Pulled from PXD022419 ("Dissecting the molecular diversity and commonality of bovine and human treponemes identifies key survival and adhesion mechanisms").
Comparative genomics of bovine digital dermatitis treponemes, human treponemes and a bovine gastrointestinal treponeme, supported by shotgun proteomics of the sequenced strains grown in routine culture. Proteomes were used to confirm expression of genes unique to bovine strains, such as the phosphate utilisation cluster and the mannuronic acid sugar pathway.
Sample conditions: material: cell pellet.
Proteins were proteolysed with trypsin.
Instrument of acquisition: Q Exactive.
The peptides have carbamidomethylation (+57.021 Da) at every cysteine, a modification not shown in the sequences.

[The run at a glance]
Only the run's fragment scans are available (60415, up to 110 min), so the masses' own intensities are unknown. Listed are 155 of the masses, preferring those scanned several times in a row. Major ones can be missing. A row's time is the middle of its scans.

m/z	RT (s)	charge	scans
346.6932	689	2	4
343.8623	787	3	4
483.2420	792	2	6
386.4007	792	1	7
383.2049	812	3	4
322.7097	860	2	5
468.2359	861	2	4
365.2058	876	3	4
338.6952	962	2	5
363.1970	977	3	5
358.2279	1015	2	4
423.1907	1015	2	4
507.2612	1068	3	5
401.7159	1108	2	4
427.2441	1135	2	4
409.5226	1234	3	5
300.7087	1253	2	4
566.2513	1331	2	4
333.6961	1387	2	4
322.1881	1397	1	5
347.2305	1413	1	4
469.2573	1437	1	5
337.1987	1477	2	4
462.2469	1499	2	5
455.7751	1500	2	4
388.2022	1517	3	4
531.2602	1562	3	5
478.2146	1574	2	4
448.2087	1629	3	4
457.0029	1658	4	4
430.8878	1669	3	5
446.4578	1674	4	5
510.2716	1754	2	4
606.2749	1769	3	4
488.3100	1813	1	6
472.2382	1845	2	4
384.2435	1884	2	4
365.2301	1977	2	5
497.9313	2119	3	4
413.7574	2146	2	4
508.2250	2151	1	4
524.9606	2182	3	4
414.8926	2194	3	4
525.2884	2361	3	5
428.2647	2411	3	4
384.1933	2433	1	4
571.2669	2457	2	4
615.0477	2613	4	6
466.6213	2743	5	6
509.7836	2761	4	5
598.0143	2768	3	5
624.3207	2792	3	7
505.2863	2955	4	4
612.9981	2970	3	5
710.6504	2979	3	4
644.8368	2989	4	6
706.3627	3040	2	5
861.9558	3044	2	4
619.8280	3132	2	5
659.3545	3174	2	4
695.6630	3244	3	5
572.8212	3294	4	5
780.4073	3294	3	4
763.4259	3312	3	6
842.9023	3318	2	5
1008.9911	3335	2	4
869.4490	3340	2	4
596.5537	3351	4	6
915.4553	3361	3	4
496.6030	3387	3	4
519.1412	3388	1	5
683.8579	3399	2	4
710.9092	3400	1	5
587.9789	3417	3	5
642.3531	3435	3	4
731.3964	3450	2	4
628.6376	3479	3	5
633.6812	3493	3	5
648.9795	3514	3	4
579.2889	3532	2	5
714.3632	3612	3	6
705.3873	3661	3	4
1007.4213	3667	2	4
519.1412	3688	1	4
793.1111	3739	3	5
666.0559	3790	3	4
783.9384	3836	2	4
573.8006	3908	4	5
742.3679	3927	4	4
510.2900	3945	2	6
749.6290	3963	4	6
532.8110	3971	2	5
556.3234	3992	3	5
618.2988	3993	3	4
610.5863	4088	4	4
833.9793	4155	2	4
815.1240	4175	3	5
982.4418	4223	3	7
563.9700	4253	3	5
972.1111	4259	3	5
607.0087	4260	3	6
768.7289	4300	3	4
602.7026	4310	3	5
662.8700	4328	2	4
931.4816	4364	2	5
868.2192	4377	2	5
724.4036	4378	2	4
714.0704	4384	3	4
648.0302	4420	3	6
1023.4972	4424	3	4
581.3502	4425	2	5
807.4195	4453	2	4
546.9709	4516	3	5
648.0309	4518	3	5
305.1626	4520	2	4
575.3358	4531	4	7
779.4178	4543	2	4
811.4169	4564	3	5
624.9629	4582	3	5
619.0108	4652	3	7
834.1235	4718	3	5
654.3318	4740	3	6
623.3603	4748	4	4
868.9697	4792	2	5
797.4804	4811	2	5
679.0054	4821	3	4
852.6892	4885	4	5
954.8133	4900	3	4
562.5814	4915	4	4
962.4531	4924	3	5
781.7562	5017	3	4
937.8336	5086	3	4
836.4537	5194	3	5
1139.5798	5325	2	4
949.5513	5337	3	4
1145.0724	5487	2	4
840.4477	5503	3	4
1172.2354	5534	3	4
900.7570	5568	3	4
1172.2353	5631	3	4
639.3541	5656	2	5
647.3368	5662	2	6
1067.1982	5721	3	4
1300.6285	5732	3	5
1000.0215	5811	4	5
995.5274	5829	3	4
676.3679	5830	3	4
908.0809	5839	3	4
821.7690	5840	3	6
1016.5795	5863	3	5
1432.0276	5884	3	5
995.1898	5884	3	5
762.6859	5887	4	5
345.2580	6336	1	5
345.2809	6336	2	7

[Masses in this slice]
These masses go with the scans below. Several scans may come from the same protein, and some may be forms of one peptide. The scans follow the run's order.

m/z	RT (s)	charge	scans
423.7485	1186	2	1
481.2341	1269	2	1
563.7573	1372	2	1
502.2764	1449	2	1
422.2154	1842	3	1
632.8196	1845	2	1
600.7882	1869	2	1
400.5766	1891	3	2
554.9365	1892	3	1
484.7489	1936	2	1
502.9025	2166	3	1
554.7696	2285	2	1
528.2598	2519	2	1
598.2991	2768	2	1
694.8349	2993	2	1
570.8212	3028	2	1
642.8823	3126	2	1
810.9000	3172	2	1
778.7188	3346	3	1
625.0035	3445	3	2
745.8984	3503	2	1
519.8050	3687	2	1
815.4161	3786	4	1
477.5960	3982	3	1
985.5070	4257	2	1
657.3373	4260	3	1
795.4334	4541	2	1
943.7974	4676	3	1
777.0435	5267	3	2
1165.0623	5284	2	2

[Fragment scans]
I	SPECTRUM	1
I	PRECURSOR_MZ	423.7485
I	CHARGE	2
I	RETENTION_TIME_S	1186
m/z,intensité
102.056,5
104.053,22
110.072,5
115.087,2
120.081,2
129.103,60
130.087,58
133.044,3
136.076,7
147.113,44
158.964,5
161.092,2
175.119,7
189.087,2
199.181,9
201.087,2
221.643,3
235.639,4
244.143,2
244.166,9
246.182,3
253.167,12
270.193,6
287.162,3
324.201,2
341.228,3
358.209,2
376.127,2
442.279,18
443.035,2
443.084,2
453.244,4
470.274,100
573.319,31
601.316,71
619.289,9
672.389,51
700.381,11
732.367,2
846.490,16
Candidates: {"IRAEMVK": "99%"}
From: Nucleic acid-binding protein (FUT82_13300, A0A0B7GRU6, Treponema phagedenis)
Assignments: 147.113 y1+ +K, 246.182 y2+ +V, 270.193 b2+ +IR, 341.228 b3+ +A, 470.274 b4+ +E, 235.639 b4++, 601.316 b5+ +M, 700.381 b6+ +V, 129.103 y1-H2O+, 130.087 y1-NH3+, 253.167 b2-NH3+, 324.201 b3-NH3+, 453.244 b4-NH3+, 442.279 a4+, 573.319 a5+, 672.389 a6+, 846.490 parent+, 201.087 internal AE, 102.056 imm(E), 104.053 imm(M)

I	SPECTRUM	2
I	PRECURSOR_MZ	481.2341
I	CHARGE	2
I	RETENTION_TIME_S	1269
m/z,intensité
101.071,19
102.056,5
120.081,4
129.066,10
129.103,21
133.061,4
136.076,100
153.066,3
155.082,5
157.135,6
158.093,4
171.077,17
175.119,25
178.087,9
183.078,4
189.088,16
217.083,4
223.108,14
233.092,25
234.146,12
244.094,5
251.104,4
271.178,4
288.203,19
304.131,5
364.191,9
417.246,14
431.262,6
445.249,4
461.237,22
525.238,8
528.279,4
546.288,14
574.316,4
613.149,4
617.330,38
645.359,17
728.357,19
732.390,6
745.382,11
Candidates: {"TDQAEELR": "99%"}
From: MinD/ParA family protein (FUT82_15805, A0A0B7GXB9, Treponema phagedenis)
Assignments: 175.119 y1+ +R, 288.203 y2+ +L, 417.246 y3+ +E, 546.288 y4+ +E, 617.330 y5+ +A, 745.382 y6+ +Q, 217.083 b2+ +TD, 158.093 y1-NH3+, 271.178 y2-NH3+, 528.279 y4-H2O+, 728.357 y6-NH3+, 364.191 y6-H2O++, 189.088 a2+, 101.071 imm(Q), 102.056 imm(E)

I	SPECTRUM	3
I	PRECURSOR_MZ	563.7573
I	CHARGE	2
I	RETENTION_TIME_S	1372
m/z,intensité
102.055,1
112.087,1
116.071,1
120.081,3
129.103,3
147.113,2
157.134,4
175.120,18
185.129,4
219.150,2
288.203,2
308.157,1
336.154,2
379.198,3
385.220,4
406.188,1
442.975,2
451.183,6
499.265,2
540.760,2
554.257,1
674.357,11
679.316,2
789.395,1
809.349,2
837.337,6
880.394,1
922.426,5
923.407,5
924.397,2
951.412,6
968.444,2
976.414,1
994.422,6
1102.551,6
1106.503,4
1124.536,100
Candidates: none found

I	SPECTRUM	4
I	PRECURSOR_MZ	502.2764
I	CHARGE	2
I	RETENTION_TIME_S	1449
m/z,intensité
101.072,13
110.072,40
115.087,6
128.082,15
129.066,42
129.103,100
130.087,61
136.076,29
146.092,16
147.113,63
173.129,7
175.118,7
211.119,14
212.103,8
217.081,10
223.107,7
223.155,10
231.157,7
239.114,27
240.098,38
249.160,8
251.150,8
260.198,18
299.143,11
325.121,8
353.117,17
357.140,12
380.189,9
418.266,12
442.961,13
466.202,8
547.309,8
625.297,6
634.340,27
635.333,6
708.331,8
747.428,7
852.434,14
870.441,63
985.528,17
Candidates: {"QQLSEGTIK": "99%"}
From: Response regulator transcription factor (yfiK, A0A0B7GTV4, Treponema phagedenis)
Assignments: 147.113 y1+ +K, 260.198 y2+ +I, 418.266 y4+ +GT, 547.309 y5+ +E, 634.340 y6+ +S, 747.428 y7+ +L, 129.103 y1-H2O+, 130.087 y1-NH3+, 239.114 b2-H2O+, 240.098 b2-NH3+, 625.297 b6-H2O+, 101.072 a1+

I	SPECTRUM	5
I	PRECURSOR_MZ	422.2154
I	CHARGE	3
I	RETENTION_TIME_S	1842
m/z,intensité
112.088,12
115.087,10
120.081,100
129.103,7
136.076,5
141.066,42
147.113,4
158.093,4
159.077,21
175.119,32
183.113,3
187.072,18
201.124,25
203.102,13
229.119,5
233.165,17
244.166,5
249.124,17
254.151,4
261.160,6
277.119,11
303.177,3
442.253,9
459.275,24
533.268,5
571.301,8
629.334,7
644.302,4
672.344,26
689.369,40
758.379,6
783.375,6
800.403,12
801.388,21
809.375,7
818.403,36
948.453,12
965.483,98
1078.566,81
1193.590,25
Candidates: {"ADLFETEQRR": "99%"}
From: Nucleic acid-binding protein (FUT82_13300, A0A0B7GRU6, Treponema phagedenis)
Assignments: 175.119 y1+ +R, 459.275 y3+ +QR, 689.369 y5+ +TE, 965.483 y7+ +FE, 1078.566 y8+ +L, 1193.590 y9+ +D, 187.072 b2+ +AD, 158.093 y1-NH3+, 442.253 y3-NH3+, 571.301 y4-NH3+, 672.344 y5-NH3+, 800.403 y6-H2O+, 801.388 y6-NH3+, 948.453 y7-NH3+, 159.077 a2+, 201.124 internal DL-CO, 229.119 internal DL, 233.165 internal LF-CO, 249.124 internal FE-CO, 261.160 internal LF, 277.119 internal FE, 112.088 imm(R-NH3), 120.081 imm(F)

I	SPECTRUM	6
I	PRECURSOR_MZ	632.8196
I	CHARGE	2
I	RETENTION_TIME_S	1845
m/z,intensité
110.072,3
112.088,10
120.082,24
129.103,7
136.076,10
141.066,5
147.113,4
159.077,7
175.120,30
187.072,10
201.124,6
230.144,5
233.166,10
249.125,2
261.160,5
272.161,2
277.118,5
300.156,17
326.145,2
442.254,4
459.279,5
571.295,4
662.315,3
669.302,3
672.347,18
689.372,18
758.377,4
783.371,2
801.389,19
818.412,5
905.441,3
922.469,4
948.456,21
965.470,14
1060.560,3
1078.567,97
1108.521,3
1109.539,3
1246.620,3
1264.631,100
The same neutral mass as scan 5, at another charge and at about the same time. Recurring here: that scan's b2+, y1+, y3+, y5+ and y8+.
Candidates: {"ADLFETEQRR": "99%"}
From: Nucleic acid-binding protein (FUT82_13300, A0A0B7GRU6, Treponema phagedenis)
Assignments: 175.120 y1+ +R, 459.279 y3+ +QR, 689.372 y5+ +TE, 818.412 y6+ +E, 1078.567 y8+ +LF, 187.072 b2+ +AD, 300.156 b3+ +L, 442.254 y3-NH3+, 571.295 y4-NH3+, 672.347 y5-NH3+, 801.389 y6-NH3+, 948.456 y7-NH3+, 1060.560 y8-H2O+, 159.077 a2+, 272.161 a3+, 1264.631 parent+, 233.166 internal LF-CO, 249.125 internal FE-CO, 261.160 internal LF, 277.118 internal FE, 112.088 imm(R-NH3), 120.082 imm(F)

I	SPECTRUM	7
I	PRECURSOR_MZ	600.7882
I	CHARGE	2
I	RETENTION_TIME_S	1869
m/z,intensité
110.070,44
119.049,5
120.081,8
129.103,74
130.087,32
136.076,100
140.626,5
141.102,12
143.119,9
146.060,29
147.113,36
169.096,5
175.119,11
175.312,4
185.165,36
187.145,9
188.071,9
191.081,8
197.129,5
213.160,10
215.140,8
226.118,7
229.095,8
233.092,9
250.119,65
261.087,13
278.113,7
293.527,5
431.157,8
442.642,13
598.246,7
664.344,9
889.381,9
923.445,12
Candidates: no peptide assigned

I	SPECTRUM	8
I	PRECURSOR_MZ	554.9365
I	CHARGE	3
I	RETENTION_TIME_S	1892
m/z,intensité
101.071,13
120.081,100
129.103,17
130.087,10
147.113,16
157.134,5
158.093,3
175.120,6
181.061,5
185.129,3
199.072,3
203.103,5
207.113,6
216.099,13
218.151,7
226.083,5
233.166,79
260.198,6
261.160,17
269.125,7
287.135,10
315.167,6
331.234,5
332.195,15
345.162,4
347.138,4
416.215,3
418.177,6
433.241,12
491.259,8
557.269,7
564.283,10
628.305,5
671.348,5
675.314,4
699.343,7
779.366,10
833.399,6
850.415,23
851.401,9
Candidates: {"REAAEAAMDNISTQR": "90%"}
From: Nucleic acid-binding protein (FUT82_13300, A0A0B7GRU6, Treponema phagedenis)
Assignments: 175.120 y1+ +R, 491.259 y4+ +STQ, 557.269 b5+, 628.305 b6+ +A, 699.343 b7+ +A, 158.093 y1-NH3+, 269.125 b2-NH3+, 671.348 a7+, 101.071 imm(Q)
Apparently also in the isolation window: FIASQMTNAK (2+, m/z 555.79): 147.113 y1+, 218.151 y2+, 261.160 b2+, 332.195 b3+, 433.241 y4+, 564.283 y5+, 850.415 y8+

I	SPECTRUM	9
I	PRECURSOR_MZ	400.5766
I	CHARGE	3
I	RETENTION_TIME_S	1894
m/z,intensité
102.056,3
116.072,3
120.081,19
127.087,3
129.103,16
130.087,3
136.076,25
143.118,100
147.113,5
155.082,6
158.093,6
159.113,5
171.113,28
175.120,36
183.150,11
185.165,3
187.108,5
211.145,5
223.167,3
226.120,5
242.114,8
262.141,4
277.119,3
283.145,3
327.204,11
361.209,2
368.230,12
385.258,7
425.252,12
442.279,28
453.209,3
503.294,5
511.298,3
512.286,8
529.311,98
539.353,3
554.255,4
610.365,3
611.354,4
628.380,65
Candidates: {"LLDKNIGATVR": "50%", "none of these": "50%"}
From: 4-hydroxy-3-methylbut-2-en-1-yl diphosphate synthase (flavodoxin) (ispG, A0A0B7GXU9, Treponema phagedenis), if the peptide is right
Assignments: 175.120 y1+ +R, 503.294 y5+, 158.093 y1-NH3+

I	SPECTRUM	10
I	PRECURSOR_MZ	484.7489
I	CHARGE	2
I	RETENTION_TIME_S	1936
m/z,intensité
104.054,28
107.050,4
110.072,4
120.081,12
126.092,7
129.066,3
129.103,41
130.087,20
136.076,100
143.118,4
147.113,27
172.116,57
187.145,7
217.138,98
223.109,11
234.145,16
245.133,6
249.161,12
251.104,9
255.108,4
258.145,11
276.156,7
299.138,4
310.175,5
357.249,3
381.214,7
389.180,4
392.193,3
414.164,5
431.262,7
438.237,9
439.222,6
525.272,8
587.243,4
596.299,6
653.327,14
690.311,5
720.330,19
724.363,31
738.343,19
Candidates: {"MIAGASGFSK": "99%"}
From: MinD/ParA family protein (FUT82_15805, A0A0B7GXB9, Treponema phagedenis)
Assignments: 147.113 y1+ +K, 234.145 y2+ +S, 381.214 y3+ +F, 438.237 y4+ +G, 525.272 y5+ +S, 596.299 y6+ +A, 653.327 y7+ +G, 724.363 y8+ +A, 245.133 b2+ +MI, 129.103 y1-H2O+, 130.087 y1-NH3+, 217.138 a2+, 129.066 internal AG, 104.054 imm(M), 120.081 imm(F)

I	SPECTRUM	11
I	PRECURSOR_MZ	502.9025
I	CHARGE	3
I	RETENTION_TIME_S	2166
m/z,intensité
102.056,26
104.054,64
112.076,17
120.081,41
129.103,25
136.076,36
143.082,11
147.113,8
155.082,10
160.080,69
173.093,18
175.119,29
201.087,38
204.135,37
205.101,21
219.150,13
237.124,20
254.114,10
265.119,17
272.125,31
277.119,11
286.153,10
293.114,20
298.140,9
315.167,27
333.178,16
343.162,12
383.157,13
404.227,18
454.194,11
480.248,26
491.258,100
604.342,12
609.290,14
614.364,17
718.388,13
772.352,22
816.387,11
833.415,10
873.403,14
Candidates: {"EAAEAAMDNISTQR": "99%"}
From: Nucleic acid-binding protein (FUT82_13300, A0A0B7GRU6, Treponema phagedenis)
Assignments: 175.119 y1+ +R, 404.227 y3+ +TQ, 491.258 y4+ +S, 604.342 y5+ +I, 718.388 y6+ +N, 833.415 y7+ +D, 201.087 b2+ +EA, 272.125 b3+ +A, 286.153 y2-NH3+, 816.387 y7-NH3+, 609.290 y11-H2O++, 254.114 b3-H2O+, 383.157 b4-H2O+, 454.194 b5-H2O+, 102.056 a1+, 173.093 a2+, 143.082 internal AA, 315.167 internal NIS, 343.162 internal DNI, 104.054 imm(M)

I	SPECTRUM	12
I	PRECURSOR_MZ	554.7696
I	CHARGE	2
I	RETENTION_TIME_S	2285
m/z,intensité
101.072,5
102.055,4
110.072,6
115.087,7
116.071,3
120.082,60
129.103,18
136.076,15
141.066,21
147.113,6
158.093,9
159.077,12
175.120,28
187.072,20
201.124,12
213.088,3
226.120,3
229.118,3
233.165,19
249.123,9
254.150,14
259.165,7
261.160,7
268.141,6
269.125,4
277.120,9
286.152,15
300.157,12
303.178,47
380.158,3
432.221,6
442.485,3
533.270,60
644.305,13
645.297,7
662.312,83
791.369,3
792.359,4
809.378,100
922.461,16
Compared with scan 5, the neutral mass is about 156.10 Da lighter. Shared peaks include scan 5's b2+ and y1+. Moved by the same mass: scan 5's y3+ to 303.178 (y2+ here), y5+ to 533.270 (y4+ here), y7+ to 809.378 (y6+ here), y8+ to 922.461 (y7+ here).
Candidates: {"ADLFETEQR": "99%"}
From: Nucleic acid-binding protein (FUT82_13300, A0A0B7GRU6, Treponema phagedenis)
Assignments: 175.120 y1+ +R, 303.178 y2+ +Q, 432.221 y3+ +E, 533.270 y4+ +T, 662.312 y5+ +E, 809.378 y6+ +F, 922.461 y7+ +L, 187.072 b2+ +AD, 300.157 b3+ +L, 158.093 y1-NH3+, 286.152 y2-NH3+, 644.305 y5-H2O+, 791.369 y6-H2O+, 792.359 y6-NH3+, 159.077 a2+, 201.124 internal DL-CO, 229.118 internal DL, 233.165 internal LF-CO, 249.123 internal FE-CO, 261.160 internal LF, 277.120 internal FE, 101.072 imm(Q), 102.055 imm(E), 120.082 imm(F)

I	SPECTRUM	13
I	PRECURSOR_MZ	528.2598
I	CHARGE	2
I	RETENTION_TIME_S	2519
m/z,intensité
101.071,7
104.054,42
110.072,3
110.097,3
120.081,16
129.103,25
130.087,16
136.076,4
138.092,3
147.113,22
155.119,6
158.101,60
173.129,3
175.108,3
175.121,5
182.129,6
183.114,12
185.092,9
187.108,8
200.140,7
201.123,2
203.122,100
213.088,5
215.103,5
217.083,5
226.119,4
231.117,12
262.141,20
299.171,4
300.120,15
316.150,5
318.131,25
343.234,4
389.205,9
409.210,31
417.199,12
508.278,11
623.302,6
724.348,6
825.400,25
Candidates: {"MVTTDVFDK": "99%"}
From: Nucleic acid-binding protein (FUT82_13300, A0A0B7GRU6, Treponema phagedenis)
Assignments: 147.113 y1+ +K, 262.141 y2+ +D, 409.210 y3+ +F, 508.278 y4+ +V, 623.302 y5+ +D, 724.348 y6+ +T, 825.400 y7+ +T, 231.117 b2+ +MV, 129.103 y1-H2O+, 130.087 y1-NH3+, 203.122 a2+, 173.129 internal VT-CO, 183.114 internal VT-H2O, 187.108 internal DV-CO, 201.123 internal VT, 215.103 internal DV, 217.083 internal TD, 300.120 internal TTD-H2O, 316.150 internal TDV, 318.131 internal TTD, 417.199 internal VTTD, 104.054 imm(M), 120.081 imm(F)

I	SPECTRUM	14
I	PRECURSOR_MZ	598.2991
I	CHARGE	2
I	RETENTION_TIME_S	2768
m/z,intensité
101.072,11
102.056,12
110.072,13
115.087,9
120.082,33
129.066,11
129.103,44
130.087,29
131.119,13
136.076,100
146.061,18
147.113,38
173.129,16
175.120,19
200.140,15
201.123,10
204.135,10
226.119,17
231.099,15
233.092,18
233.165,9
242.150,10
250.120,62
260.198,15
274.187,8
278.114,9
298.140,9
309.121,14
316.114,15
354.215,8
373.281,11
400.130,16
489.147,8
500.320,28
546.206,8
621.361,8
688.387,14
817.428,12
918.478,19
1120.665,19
Candidates: {"NYTEAEDLLK": "99%"}
From: Tetratricopeptide repeat protein (FUT82_13650, A0A0B7GWN1, Treponema phagedenis)
Assignments: 147.113 y1+ +K, 260.198 y2+ +L, 373.281 y3+ +L, 688.387 y6+ +AED, 817.428 y7+ +E, 918.478 y8+ +T, 278.114 b2+ +NY, 129.103 y1-H2O+, 130.087 y1-NH3+, 250.120 a2+, 231.099 internal TE, 316.114 internal AED, 102.056 imm(E), 136.076 imm(Y)

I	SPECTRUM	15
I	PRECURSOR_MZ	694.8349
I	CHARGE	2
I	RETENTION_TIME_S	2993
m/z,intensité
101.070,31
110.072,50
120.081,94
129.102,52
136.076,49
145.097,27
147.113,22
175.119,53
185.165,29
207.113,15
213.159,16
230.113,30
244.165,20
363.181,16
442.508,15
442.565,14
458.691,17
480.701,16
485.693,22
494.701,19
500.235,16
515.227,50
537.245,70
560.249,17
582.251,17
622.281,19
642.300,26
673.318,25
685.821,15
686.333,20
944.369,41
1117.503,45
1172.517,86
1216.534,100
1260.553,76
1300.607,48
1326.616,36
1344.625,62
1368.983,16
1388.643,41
Candidates: unassigned

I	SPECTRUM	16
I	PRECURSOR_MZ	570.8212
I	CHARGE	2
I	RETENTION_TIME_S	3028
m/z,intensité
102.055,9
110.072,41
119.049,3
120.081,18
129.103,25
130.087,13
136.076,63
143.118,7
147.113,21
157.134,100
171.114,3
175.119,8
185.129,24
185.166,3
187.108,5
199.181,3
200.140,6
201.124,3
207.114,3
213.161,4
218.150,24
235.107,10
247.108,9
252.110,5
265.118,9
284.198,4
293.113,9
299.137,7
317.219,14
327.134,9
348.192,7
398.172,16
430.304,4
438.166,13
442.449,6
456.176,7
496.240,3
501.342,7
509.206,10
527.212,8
Candidates: {"AIEYYALVAK": "99%"}
From: Tetratricopeptide repeat protein (FUT82_13650, A0A0B7GWN1, Treponema phagedenis)
Assignments: 147.113 y1+ +K, 218.150 y2+ +A, 317.219 y3+ +V, 430.304 y4+ +L, 501.342 y5+ +A, 185.129 b2+ +AI, 129.103 y1-H2O+, 130.087 y1-NH3+, 200.140 y2-H2O+, 201.124 y2-NH3+, 157.134 a2+, 143.118 internal VA-CO, 171.114 internal VA, 185.166 internal LV-CO, 207.114 internal YA-CO, 213.161 internal LV, 235.107 internal YA, 265.118 internal EY-CO, 284.198 internal ALV, 293.113 internal EY, 299.137 internal YY-CO, 327.134 internal YY, 348.192 internal YAL, 398.172 internal YYA, 438.166 internal EYY-H2O, 456.176 internal EYY, 527.212 internal EYYA, 102.055 imm(E), 136.076 imm(Y)

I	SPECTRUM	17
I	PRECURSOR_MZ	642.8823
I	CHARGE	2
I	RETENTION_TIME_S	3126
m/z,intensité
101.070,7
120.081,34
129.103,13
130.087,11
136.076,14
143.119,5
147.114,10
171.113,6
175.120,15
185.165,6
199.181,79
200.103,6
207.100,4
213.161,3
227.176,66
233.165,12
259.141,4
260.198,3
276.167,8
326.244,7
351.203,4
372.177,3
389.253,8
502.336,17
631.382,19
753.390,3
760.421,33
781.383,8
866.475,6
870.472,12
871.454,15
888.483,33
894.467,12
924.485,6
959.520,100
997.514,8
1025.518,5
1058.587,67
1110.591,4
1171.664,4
Candidates: {"LLVAQEELLTR": "99%"}
From: Nucleic acid-binding protein (FUT82_13300, A0A0B7GRU6, Treponema phagedenis)
Assignments: 175.120 y1+ +R, 276.167 y2+ +T, 389.253 y3+ +L, 502.336 y4+ +L, 631.382 y5+ +E, 760.421 y6+ +E, 888.483 y7+ +Q, 959.520 y8+ +A, 1058.587 y9+ +V, 1171.664 y10+ +L, 227.176 b2+ +LL, 326.244 b3+ +V, 259.141 y2-NH3+, 870.472 y7-H2O+, 871.454 y7-NH3+, 199.181 a2+, 143.119 internal VA-CO, 171.113 internal VA, 185.165 internal LV-CO, 200.103 internal AQ, 213.161 internal LV, 372.177 internal EEL, 101.070 imm(Q)

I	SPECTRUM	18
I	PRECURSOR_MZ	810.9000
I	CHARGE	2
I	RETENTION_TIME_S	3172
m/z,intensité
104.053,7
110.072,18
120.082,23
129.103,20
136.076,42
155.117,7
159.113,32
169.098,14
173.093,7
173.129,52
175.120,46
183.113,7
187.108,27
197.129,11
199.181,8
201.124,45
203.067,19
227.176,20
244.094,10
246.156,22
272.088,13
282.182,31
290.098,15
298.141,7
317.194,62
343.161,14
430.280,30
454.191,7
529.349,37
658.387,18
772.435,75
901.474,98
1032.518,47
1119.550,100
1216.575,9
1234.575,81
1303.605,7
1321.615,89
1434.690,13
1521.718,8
Candidates: {"VSLSDSMENEVIAAR": "99%"}
From: 4-hydroxy-3-methylbut-2-en-1-yl diphosphate synthase (flavodoxin) (ispG, A0A0B7GXU9, Treponema phagedenis)
Assignments: 175.120 y1+ +R, 246.156 y2+ +A, 317.194 y3+ +A, 430.280 y4+ +I, 529.349 y5+ +V, 658.387 y6+ +E, 772.435 y7+ +N, 901.474 y8+ +E, 1032.518 y9+ +M, 1119.550 y10+ +S, 1234.575 y11+ +D, 1321.615 y12+ +S, 1434.690 y13+ +L, 1521.718 y14+ +S, 187.108 b2+ +VS, 1216.575 y11-H2O+, 1303.605 y12-H2O+, 169.098 b2-H2O+, 282.182 b3-H2O+, 159.113 a2+, 173.129 internal SL-CO, 183.113 internal SL-H2O, 201.124 internal SL, 203.067 internal SD, 244.094 internal EN, 272.088 internal SDS-H2O, 290.098 internal SDS, 343.161 internal NEV, 104.053 imm(M)

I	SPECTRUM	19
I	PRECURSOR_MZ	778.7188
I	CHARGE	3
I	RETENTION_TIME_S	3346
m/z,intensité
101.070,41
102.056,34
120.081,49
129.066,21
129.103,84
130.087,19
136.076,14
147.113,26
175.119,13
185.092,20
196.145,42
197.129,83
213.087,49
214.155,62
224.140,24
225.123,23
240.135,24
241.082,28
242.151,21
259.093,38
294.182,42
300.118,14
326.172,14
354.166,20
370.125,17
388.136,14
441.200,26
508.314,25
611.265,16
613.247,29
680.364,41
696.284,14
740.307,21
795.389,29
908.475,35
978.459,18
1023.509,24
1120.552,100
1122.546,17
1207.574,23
Candidates: {"QLEEEEKQLSPDLDGDTLFK": "99%"}
From: Nucleic acid-binding protein (FUT82_13300, A0A0B7GRU6, Treponema phagedenis)
Assignments: 147.113 y1+ +K, 294.182 y2+ +F, 508.314 y4+ +TL, 680.364 y6+ +GD, 795.389 y7+ +D, 908.475 y8+ +L, 1023.509 y9+ +D, 1120.552 y10+ +P, 242.151 b2+ +QL, 129.103 y1-H2O+, 130.087 y1-NH3+, 224.140 b2-H2O+, 225.123 b2-NH3+, 354.166 b3-NH3+, 611.265 b5-H2O+, 740.307 b6-H2O+, 101.070 a1+, 214.155 a2+, 185.092 internal SP, 213.087 internal PD, 241.082 internal EE-H2O, 259.093 internal EE, 300.118 internal SPD, 326.172 internal PDL, 370.125 internal EEE-H2O, 388.136 internal EEE, 441.200 internal PDLD, 613.247 internal PDLDGD, 102.056 imm(E), 120.081 imm(F)

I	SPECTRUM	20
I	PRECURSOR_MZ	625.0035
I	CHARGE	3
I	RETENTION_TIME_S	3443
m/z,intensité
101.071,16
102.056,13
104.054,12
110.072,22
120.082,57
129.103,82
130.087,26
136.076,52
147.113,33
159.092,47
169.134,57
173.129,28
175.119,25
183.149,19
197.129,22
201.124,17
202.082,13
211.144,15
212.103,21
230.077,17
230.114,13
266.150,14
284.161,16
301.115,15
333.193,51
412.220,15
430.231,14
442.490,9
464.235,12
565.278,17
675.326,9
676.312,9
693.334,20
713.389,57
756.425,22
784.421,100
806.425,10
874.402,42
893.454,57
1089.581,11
Candidates: {"KIEIGGDAPVSIQTMWK": "99%"}
From: 4-hydroxy-3-methylbut-2-en-1-yl diphosphate synthase (flavodoxin) (ispG, A0A0B7GXU9, Treponema phagedenis)
Assignments: 147.113 y1+ +K, 333.193 y2+ +W, 464.235 y3+ +M, 565.278 y4+ +T, 693.334 y5+ +Q, 806.425 y6+ +I, 893.454 y7+ +S, 1089.581 y9+ +PV, 713.389 b7+, 784.421 b8+ +A, 129.103 y1-H2O+, 130.087 y1-NH3+, 675.326 y5-H2O+, 676.312 y5-NH3+, 756.425 a8+, 169.134 internal PV-CO, 173.129 internal SI-CO, 197.129 internal PV, 201.124 internal SI, 212.103 internal QT-H2O, 230.077 internal GGD, 230.114 internal QT, 266.150 internal PVS-H2O, 284.161 internal PVS, 301.115 internal GGDA, 430.231 internal SIQT, 101.071 imm(Q), 102.056 imm(E), 104.054 imm(M), 159.092 imm(W)

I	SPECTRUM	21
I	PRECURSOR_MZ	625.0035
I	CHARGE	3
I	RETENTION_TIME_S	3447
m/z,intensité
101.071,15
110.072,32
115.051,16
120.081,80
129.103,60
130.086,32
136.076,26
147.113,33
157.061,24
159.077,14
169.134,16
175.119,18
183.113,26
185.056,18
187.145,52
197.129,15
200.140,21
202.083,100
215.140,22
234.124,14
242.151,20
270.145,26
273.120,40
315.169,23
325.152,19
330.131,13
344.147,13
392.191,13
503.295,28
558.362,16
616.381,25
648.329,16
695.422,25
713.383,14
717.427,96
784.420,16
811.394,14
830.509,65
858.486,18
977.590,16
The same precursor as scan 20 and at about the same time. The peaks in common include scan 20's b7+, b8+ and y1+.
Candidates: {"KIEIGGDAPVSIQTMWK": "60%", "none of these": "40%"}
From: 4-hydroxy-3-methylbut-2-en-1-yl diphosphate synthase (flavodoxin) (ispG, A0A0B7GXU9, Treponema phagedenis), if the peptide is right
Assignments: 147.113 y1+ +K, 713.383 b7+, 784.420 b8+ +A, 129.103 y1-H2O+, 130.086 y1-NH3+, 101.071 imm(Q)
Apparently also in the isolation window: TGNFLTISIGAR (2+, m/z 625.35): 159.077 b2+, 175.119 y1+, 273.120 b3+, 503.295 y5+, 616.381 y6+, 717.427 y7+, 830.509 y8+

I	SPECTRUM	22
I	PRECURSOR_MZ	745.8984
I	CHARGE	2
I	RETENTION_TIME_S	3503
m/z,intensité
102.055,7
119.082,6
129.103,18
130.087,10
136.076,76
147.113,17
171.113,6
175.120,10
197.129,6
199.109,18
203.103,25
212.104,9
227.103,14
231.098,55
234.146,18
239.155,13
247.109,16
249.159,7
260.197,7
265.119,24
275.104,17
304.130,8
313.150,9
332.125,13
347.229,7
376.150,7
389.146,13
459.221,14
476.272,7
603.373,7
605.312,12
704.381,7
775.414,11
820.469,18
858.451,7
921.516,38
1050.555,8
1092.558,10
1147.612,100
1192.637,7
Candidates: {"TEIPETGGLTGFIR": "90%"}
From: MinD/ParA family protein (FUT82_15805, A0A0B7GXB9, Treponema phagedenis)
Assignments: 175.120 y1+ +R, 820.469 y8+, 921.516 y9+ +T, 1050.555 y10+ +E, 1147.612 y11+ +P, 231.098 b2+ +TE, 203.103 a2+, 102.055 imm(E)
Apparently also in the isolation window: EYGGAGGDNLM(ox)YAM(ox)AVEELSK (3+, m/z 746.33): 147.113 y1+, 234.146 y2+, 347.229 y3+, 476.272 y4+, 605.312 y5+, 704.381 y6+

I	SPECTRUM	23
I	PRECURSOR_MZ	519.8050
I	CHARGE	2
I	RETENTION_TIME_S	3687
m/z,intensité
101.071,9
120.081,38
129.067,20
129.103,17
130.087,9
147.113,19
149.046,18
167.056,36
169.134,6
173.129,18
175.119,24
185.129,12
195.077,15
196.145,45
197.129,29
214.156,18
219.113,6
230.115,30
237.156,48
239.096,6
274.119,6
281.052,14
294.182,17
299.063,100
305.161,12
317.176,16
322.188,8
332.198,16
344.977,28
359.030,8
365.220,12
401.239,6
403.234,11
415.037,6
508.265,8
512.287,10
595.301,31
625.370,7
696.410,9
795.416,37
Candidates: {"TQLALFAFK": "99%"}
From: Response regulator transcription factor (yfiK, A0A0B7GTV4, Treponema phagedenis)
Assignments: 147.113 y1+ +K, 294.182 y2+ +F, 365.220 y3+ +A, 512.287 y4+ +F, 625.370 y5+ +L, 696.410 y6+ +A, 230.115 b2+ +TQ, 129.103 y1-H2O+, 130.087 y1-NH3+, 101.071 imm(Q), 120.081 imm(F)

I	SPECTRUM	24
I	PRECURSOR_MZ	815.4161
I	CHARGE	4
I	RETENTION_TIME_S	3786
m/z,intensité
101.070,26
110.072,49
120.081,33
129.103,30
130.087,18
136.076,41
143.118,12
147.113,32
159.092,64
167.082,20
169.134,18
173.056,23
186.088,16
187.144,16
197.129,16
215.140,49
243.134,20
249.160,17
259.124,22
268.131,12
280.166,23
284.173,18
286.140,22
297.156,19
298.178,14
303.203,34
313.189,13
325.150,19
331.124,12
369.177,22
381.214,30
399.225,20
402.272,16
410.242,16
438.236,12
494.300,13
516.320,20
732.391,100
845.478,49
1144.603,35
Candidates: {"(pyro)-QGVGIVPVQGNICSGCHM(ox)ILPAQFAIEVHK": "60%", "none of these": "40%"}
From: Nucleic acid-binding protein (FUT82_13300, A0A0B7GRU6, Treponema phagedenis), if the peptide is right
Assignments: 147.113 y1+ +K, 284.173 y2+ +H, 313.189 y5++ +IEV, 268.131 b3+ +(pyro)-QGV, 325.150 b4+ +G, 438.236 b5+ +I, 129.103 y1-H2O+, 130.087 y1-NH3+, 297.156 a4+, 410.242 a5+, 101.070 imm(Q), 110.072 imm(H), 120.081 imm(F)
Apparently also in the isolation window: LEPSLTLGCGSWGGNAISENVGVK (3+, m/z 815.74): 243.134 b2+, 303.203 y3+, 402.272 y4+, 732.391 y7+, 845.478 y8+, 1144.603 y12+

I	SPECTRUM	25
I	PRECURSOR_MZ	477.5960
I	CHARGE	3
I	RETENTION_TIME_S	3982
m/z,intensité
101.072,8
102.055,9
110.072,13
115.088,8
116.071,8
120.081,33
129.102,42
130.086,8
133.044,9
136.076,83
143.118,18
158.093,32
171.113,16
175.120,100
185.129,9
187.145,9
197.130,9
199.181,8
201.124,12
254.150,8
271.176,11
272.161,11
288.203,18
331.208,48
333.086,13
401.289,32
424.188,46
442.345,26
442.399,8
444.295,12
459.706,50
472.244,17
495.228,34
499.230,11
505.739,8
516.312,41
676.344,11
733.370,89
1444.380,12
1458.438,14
Candidates: {"ITGLEALGCDILR": "99%"}
From: 4-hydroxy-3-methylbut-2-en-1-yl diphosphate synthase (flavodoxin) (ispG, A0A0B7GXU9, Treponema phagedenis)
Assignments: 175.120 y1+ +R, 288.203 y2+ +L, 401.289 y3+ +I, 516.312 y4+ +D, 676.344 y5+ +C, 733.370 y6+ +G, 272.161 b3+ +ITG, 158.093 y1-NH3+, 271.176 y2-NH3+, 197.130 b2-H2O+, 254.150 b3-H2O+, 187.145 a2+, 333.086 internal GCD, 102.055 imm(E), 133.044 imm(C(cam))

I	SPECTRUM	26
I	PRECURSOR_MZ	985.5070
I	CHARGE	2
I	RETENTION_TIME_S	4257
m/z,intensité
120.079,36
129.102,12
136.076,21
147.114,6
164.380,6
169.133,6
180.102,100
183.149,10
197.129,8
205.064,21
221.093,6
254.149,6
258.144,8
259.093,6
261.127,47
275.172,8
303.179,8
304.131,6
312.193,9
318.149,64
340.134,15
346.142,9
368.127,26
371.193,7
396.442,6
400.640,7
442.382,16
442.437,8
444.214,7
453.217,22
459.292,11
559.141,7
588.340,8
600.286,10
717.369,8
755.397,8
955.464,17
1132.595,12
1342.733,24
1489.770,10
Candidates: {"LM(ox)GYFPITNSLEEALQK": "99%"}
From: Anti-sigma factor antagonist (FUT82_07460, A0A0B7H111, Treponema phagedenis)
Assignments: 147.114 y1+ +K, 275.172 y2+ +Q, 459.292 y4+ +AL, 588.340 y5+ +E, 717.369 y6+ +E, 1132.595 y10+, 1342.733 y12+ +PI, 1489.770 y13+ +F, 261.127 b2+ +LM(ox), 318.149 b3+ +G, 129.102 y1-H2O+, 258.144 y2-NH3+, 197.129 b2-CH4SO+, 254.149 b3-CH4SO+, 205.064 internal M(ox)G, 221.093 internal GY, 259.093 internal EE, 312.193 internal PIT, 368.127 internal M(ox)GY, 120.079 imm(F), 136.076 imm(Y)

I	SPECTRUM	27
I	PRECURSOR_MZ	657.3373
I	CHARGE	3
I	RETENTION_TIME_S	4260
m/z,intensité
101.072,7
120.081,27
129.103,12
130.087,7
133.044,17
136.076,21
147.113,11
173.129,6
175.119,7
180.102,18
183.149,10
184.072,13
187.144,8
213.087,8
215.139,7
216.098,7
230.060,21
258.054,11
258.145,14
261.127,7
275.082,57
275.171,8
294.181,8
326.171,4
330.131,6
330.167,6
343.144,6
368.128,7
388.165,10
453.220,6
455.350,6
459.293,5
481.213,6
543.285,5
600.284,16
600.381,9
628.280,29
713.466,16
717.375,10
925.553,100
The same neutral mass as scan 26, at another charge and at about the same time. Recurring here: that scan's b2+, y1+, y2+, y4+ and y6+.
Candidates: {"LM(ox)GYFPITNSLEEALQK": "90%"}
From: Anti-sigma factor antagonist (FUT82_07460, A0A0B7H111, Treponema phagedenis)
Assignments: 147.113 y1+ +K, 275.171 y2+ +Q, 459.293 y4+ +AL, 717.375 y6+ +EE, 261.127 b2+ +LM(ox), 481.213 b4+ +GY, 628.280 b5+ +F, 129.103 y1-H2O+, 130.087 y1-NH3+, 258.145 y2-NH3+, 453.220 a4+, 600.284 a5+, 330.131 internal EEA, 330.167 internal SLE, 368.128 internal M(ox)GY, 101.072 imm(Q), 120.081 imm(F), 136.076 imm(Y)
Apparently also in the isolation window: CNLPDILAAIGR (2+, m/z 656.86): 175.119 y1+, 275.082 b2+, 388.165 b3+, 600.381 y6+, 713.466 y7+, 925.553 y9+

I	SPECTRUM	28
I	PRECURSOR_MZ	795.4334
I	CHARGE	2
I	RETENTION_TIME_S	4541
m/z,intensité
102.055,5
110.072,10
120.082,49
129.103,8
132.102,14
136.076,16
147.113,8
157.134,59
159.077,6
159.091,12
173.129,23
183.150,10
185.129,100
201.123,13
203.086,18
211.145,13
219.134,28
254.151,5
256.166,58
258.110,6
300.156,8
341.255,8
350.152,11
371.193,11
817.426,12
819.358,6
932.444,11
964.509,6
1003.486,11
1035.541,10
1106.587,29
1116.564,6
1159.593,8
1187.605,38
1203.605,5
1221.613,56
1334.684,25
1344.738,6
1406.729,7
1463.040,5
Candidates: {"IAAIDAAFREELASL": "99%"}
From: 4-hydroxy-3-methylbut-2-en-1-yl diphosphate synthase (flavodoxin) (ispG, A0A0B7GXU9, Treponema phagedenis)
Assignments: 132.102 y1+ +L, 219.134 y2+ +S, 964.509 y8+, 1035.541 y9+ +A, 1106.587 y10+ +A, 1221.613 y11+ +D, 1334.684 y12+ +I, 185.129 b2+ +IA, 256.166 b3+ +A, 1187.605 b11+, 201.123 y2-H2O+, 1203.605 y11-H2O+, 157.134 a2+, 159.077 internal AS, 258.110 internal DAA, 300.156 internal AID, 371.193 internal AAID, 102.055 imm(E), 120.082 imm(F)

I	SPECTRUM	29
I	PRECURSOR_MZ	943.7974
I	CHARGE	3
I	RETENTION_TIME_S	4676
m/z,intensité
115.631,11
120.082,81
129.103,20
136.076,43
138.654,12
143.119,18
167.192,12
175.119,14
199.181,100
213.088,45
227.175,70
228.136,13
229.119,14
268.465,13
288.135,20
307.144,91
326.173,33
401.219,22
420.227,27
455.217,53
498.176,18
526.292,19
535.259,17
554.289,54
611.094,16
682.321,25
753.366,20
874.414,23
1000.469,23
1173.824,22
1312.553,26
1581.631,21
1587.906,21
Candidates: {"IIFSAYPDIEVVGIGSDGNEAFDICK": "90%"}
From: Response regulator transcription factor (yfiK, A0A0B7GTV4, Treponema phagedenis)
Assignments: 307.144 y2+ +CK, 420.227 y3+ +I, 535.259 y4+ +D, 682.321 y5+ +F, 753.366 y6+ +A, 1312.553 y12+, 227.175 b2+ +II, 129.103 y1-H2O+, 199.181 a2+, 213.088 internal PD, 228.136 internal GIG, 229.119 internal DI, 326.173 internal PDI, 455.217 internal PDIE, 120.082 imm(F), 136.076 imm(Y)

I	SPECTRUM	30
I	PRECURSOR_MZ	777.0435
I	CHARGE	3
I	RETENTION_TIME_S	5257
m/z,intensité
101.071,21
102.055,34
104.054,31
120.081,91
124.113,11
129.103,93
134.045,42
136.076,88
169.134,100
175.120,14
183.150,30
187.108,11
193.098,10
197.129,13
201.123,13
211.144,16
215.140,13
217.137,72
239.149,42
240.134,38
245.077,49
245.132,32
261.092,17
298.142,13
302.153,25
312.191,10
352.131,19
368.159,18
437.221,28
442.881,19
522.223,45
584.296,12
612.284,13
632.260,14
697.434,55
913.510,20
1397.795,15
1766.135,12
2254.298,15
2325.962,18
Candidates: {"LMGYFPITNSLEEALQKMED": "90%"}
From: Anti-sigma factor antagonist (FUT82_07460, A0A0B7H111, Treponema phagedenis)
Assignments: 134.045 y1+ +D, 522.223 y4+ +KME, 245.132 b2+ +LM, 302.153 b3+ +G, 612.284 b5+ +YF, 245.077 y2-H2O+, 217.137 a2+, 183.150 internal PI-CO, 197.129 internal IT-H2O, 201.123 internal SL, 211.144 internal PI, 215.140 internal IT, 261.092 internal ME, 312.191 internal PIT, 352.131 internal MGY, 368.159 internal GYF, 101.071 imm(Q), 102.055 imm(E), 104.054 imm(M), 120.081 imm(F), 136.076 imm(Y)

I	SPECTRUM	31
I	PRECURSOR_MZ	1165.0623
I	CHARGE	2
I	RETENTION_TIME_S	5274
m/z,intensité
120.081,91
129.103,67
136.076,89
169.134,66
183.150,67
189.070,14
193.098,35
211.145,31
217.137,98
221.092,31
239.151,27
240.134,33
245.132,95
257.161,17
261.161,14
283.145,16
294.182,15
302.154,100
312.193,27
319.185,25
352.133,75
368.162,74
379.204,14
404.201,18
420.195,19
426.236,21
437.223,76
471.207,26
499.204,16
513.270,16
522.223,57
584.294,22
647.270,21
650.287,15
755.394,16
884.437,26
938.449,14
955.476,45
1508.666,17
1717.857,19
The same neutral mass as scan 30, in a different charge state and at about the same time. Recurring here: that scan's b2+, b3+ and y4+.
Candidates: {"LMGYFPITNSLEEALQKMED": "90%"}
From: Anti-sigma factor antagonist (FUT82_07460, A0A0B7H111, Treponema phagedenis)
Assignments: 522.223 y4+, 650.287 y5+ +Q, 245.132 b2+ +LM, 302.154 b3+ +G, 217.137 a2+, 294.182 internal PIT-H2O, 312.193 internal PIT, 352.133 internal MGY, 368.162 internal GYF, 426.236 internal PITN, 499.204 internal MGYF, 513.270 internal PITNS, 120.081 imm(F), 136.076 imm(Y)

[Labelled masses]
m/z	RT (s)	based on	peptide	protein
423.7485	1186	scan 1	IRAEMVK	Nucleic acid-binding protein (A0A0B7GRU6)
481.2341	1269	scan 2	TDQAEELR	MinD/ParA family protein (A0A0B7GXB9)
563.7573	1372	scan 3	not assigned	-
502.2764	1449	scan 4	QQLSEGTIK	yfiK
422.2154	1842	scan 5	ADLFETEQRR	Nucleic acid-binding protein (A0A0B7GRU6)
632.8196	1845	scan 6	ADLFETEQRR	Nucleic acid-binding protein (A0A0B7GRU6)
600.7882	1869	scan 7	not assigned	-
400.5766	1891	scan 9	LLDKNIGATVR (uncertain)	ispG, if the peptide is right
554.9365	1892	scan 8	REAAEAAMDNISTQR	Nucleic acid-binding protein (A0A0B7GRU6)
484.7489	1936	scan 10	MIAGASGFSK	MinD/ParA family protein (A0A0B7GXB9)
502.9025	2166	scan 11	EAAEAAMDNISTQR	Nucleic acid-binding protein (A0A0B7GRU6)
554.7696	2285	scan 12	ADLFETEQR	Nucleic acid-binding protein (A0A0B7GRU6)
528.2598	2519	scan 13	MVTTDVFDK	Nucleic acid-binding protein (A0A0B7GRU6)
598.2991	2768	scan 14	NYTEAEDLLK	Tetratricopeptide repeat protein (A0A0B7GWN1)
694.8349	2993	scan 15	not assigned	-
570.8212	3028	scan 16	AIEYYALVAK	Tetratricopeptide repeat protein (A0A0B7GWN1)
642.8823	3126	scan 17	LLVAQEELLTR	Nucleic acid-binding protein (A0A0B7GRU6)
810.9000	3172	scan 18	VSLSDSMENEVIAAR	ispG
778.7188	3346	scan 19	QLEEEEKQLSPDLDGDTLFK	Nucleic acid-binding protein (A0A0B7GRU6)
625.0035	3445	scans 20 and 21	KIEIGGDAPVSIQTMWK	ispG
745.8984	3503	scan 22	TEIPETGGLTGFIR	MinD/ParA family protein (A0A0B7GXB9)
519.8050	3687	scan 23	TQLALFAFK	yfiK
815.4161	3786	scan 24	(pyro)-QGVGIVPVQGNICSGCHM(ox)ILPAQFAIEVHK (uncertain)	Nucleic acid-binding protein (A0A0B7GRU6), if the peptide is right
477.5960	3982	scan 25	ITGLEALGCDILR	ispG
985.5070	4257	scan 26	LM(ox)GYFPITNSLEEALQK	Anti-sigma factor antagonist (A0A0B7H111)
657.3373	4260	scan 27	LM(ox)GYFPITNSLEEALQK	Anti-sigma factor antagonist (A0A0B7H111)
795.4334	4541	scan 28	IAAIDAAFREELASL	ispG
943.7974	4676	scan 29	IIFSAYPDIEVVGIGSDGNEAFDICK	yfiK
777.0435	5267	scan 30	LMGYFPITNSLEEALQKMED	Anti-sigma factor antagonist (A0A0B7H111)
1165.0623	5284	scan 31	LMGYFPITNSLEEALQKMED	Anti-sigma factor antagonist (A0A0B7H111)

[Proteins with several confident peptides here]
- Scans 1, 5, 6, 8, 11, 12, 13, 17 and 19: 8 peptides of Nucleic acid-binding protein (FUT82_13300, A0A0B7GRU6, Treponema phagedenis). These scans cover residues 1-9, 33-43, 67-90, 109-115 and 161-180 of its 272 residues. Scan 24 may belong here too.
- Scans 2, 10 and 22: 3 peptides of MinD/ParA family protein (FUT82_15805, A0A0B7GXB9, Treponema phagedenis). These scans cover residues 2-9, 107-116 and 272-285 of its 293 residues.
- Scans 4, 23 and 29: 3 peptides of Response regulator transcription factor (yfiK, A0A0B7GTV4, Treponema phagedenis). These scans cover residues 18-43, 181-189 and 205-213 of its 217 residues.
- Scans 14 and 16: 2 peptides of Tetratricopeptide repeat protein (FUT82_13650, A0A0B7GWN1, Treponema phagedenis). These scans cover residues 47-56 and 145-154 of its 266 residues.
- Scans 18, 20, 25 and 28: 4 peptides of 4-hydroxy-3-methylbut-2-en-1-yl diphosphate synthase (flavodoxin) (ispG, A0A0B7GXU9, Treponema phagedenis). These scans cover residues 20-36, 51-63, 249-263 and 361-375 of its 375 residues. Scans 9 and 21 may belong here too.
- Scans 26, 27, 30 and 31: 2 peptides of Anti-sigma factor antagonist (FUT82_07460, A0A0B7H111, Treponema phagedenis). These scans cover residues 93-112 of its 112 residues.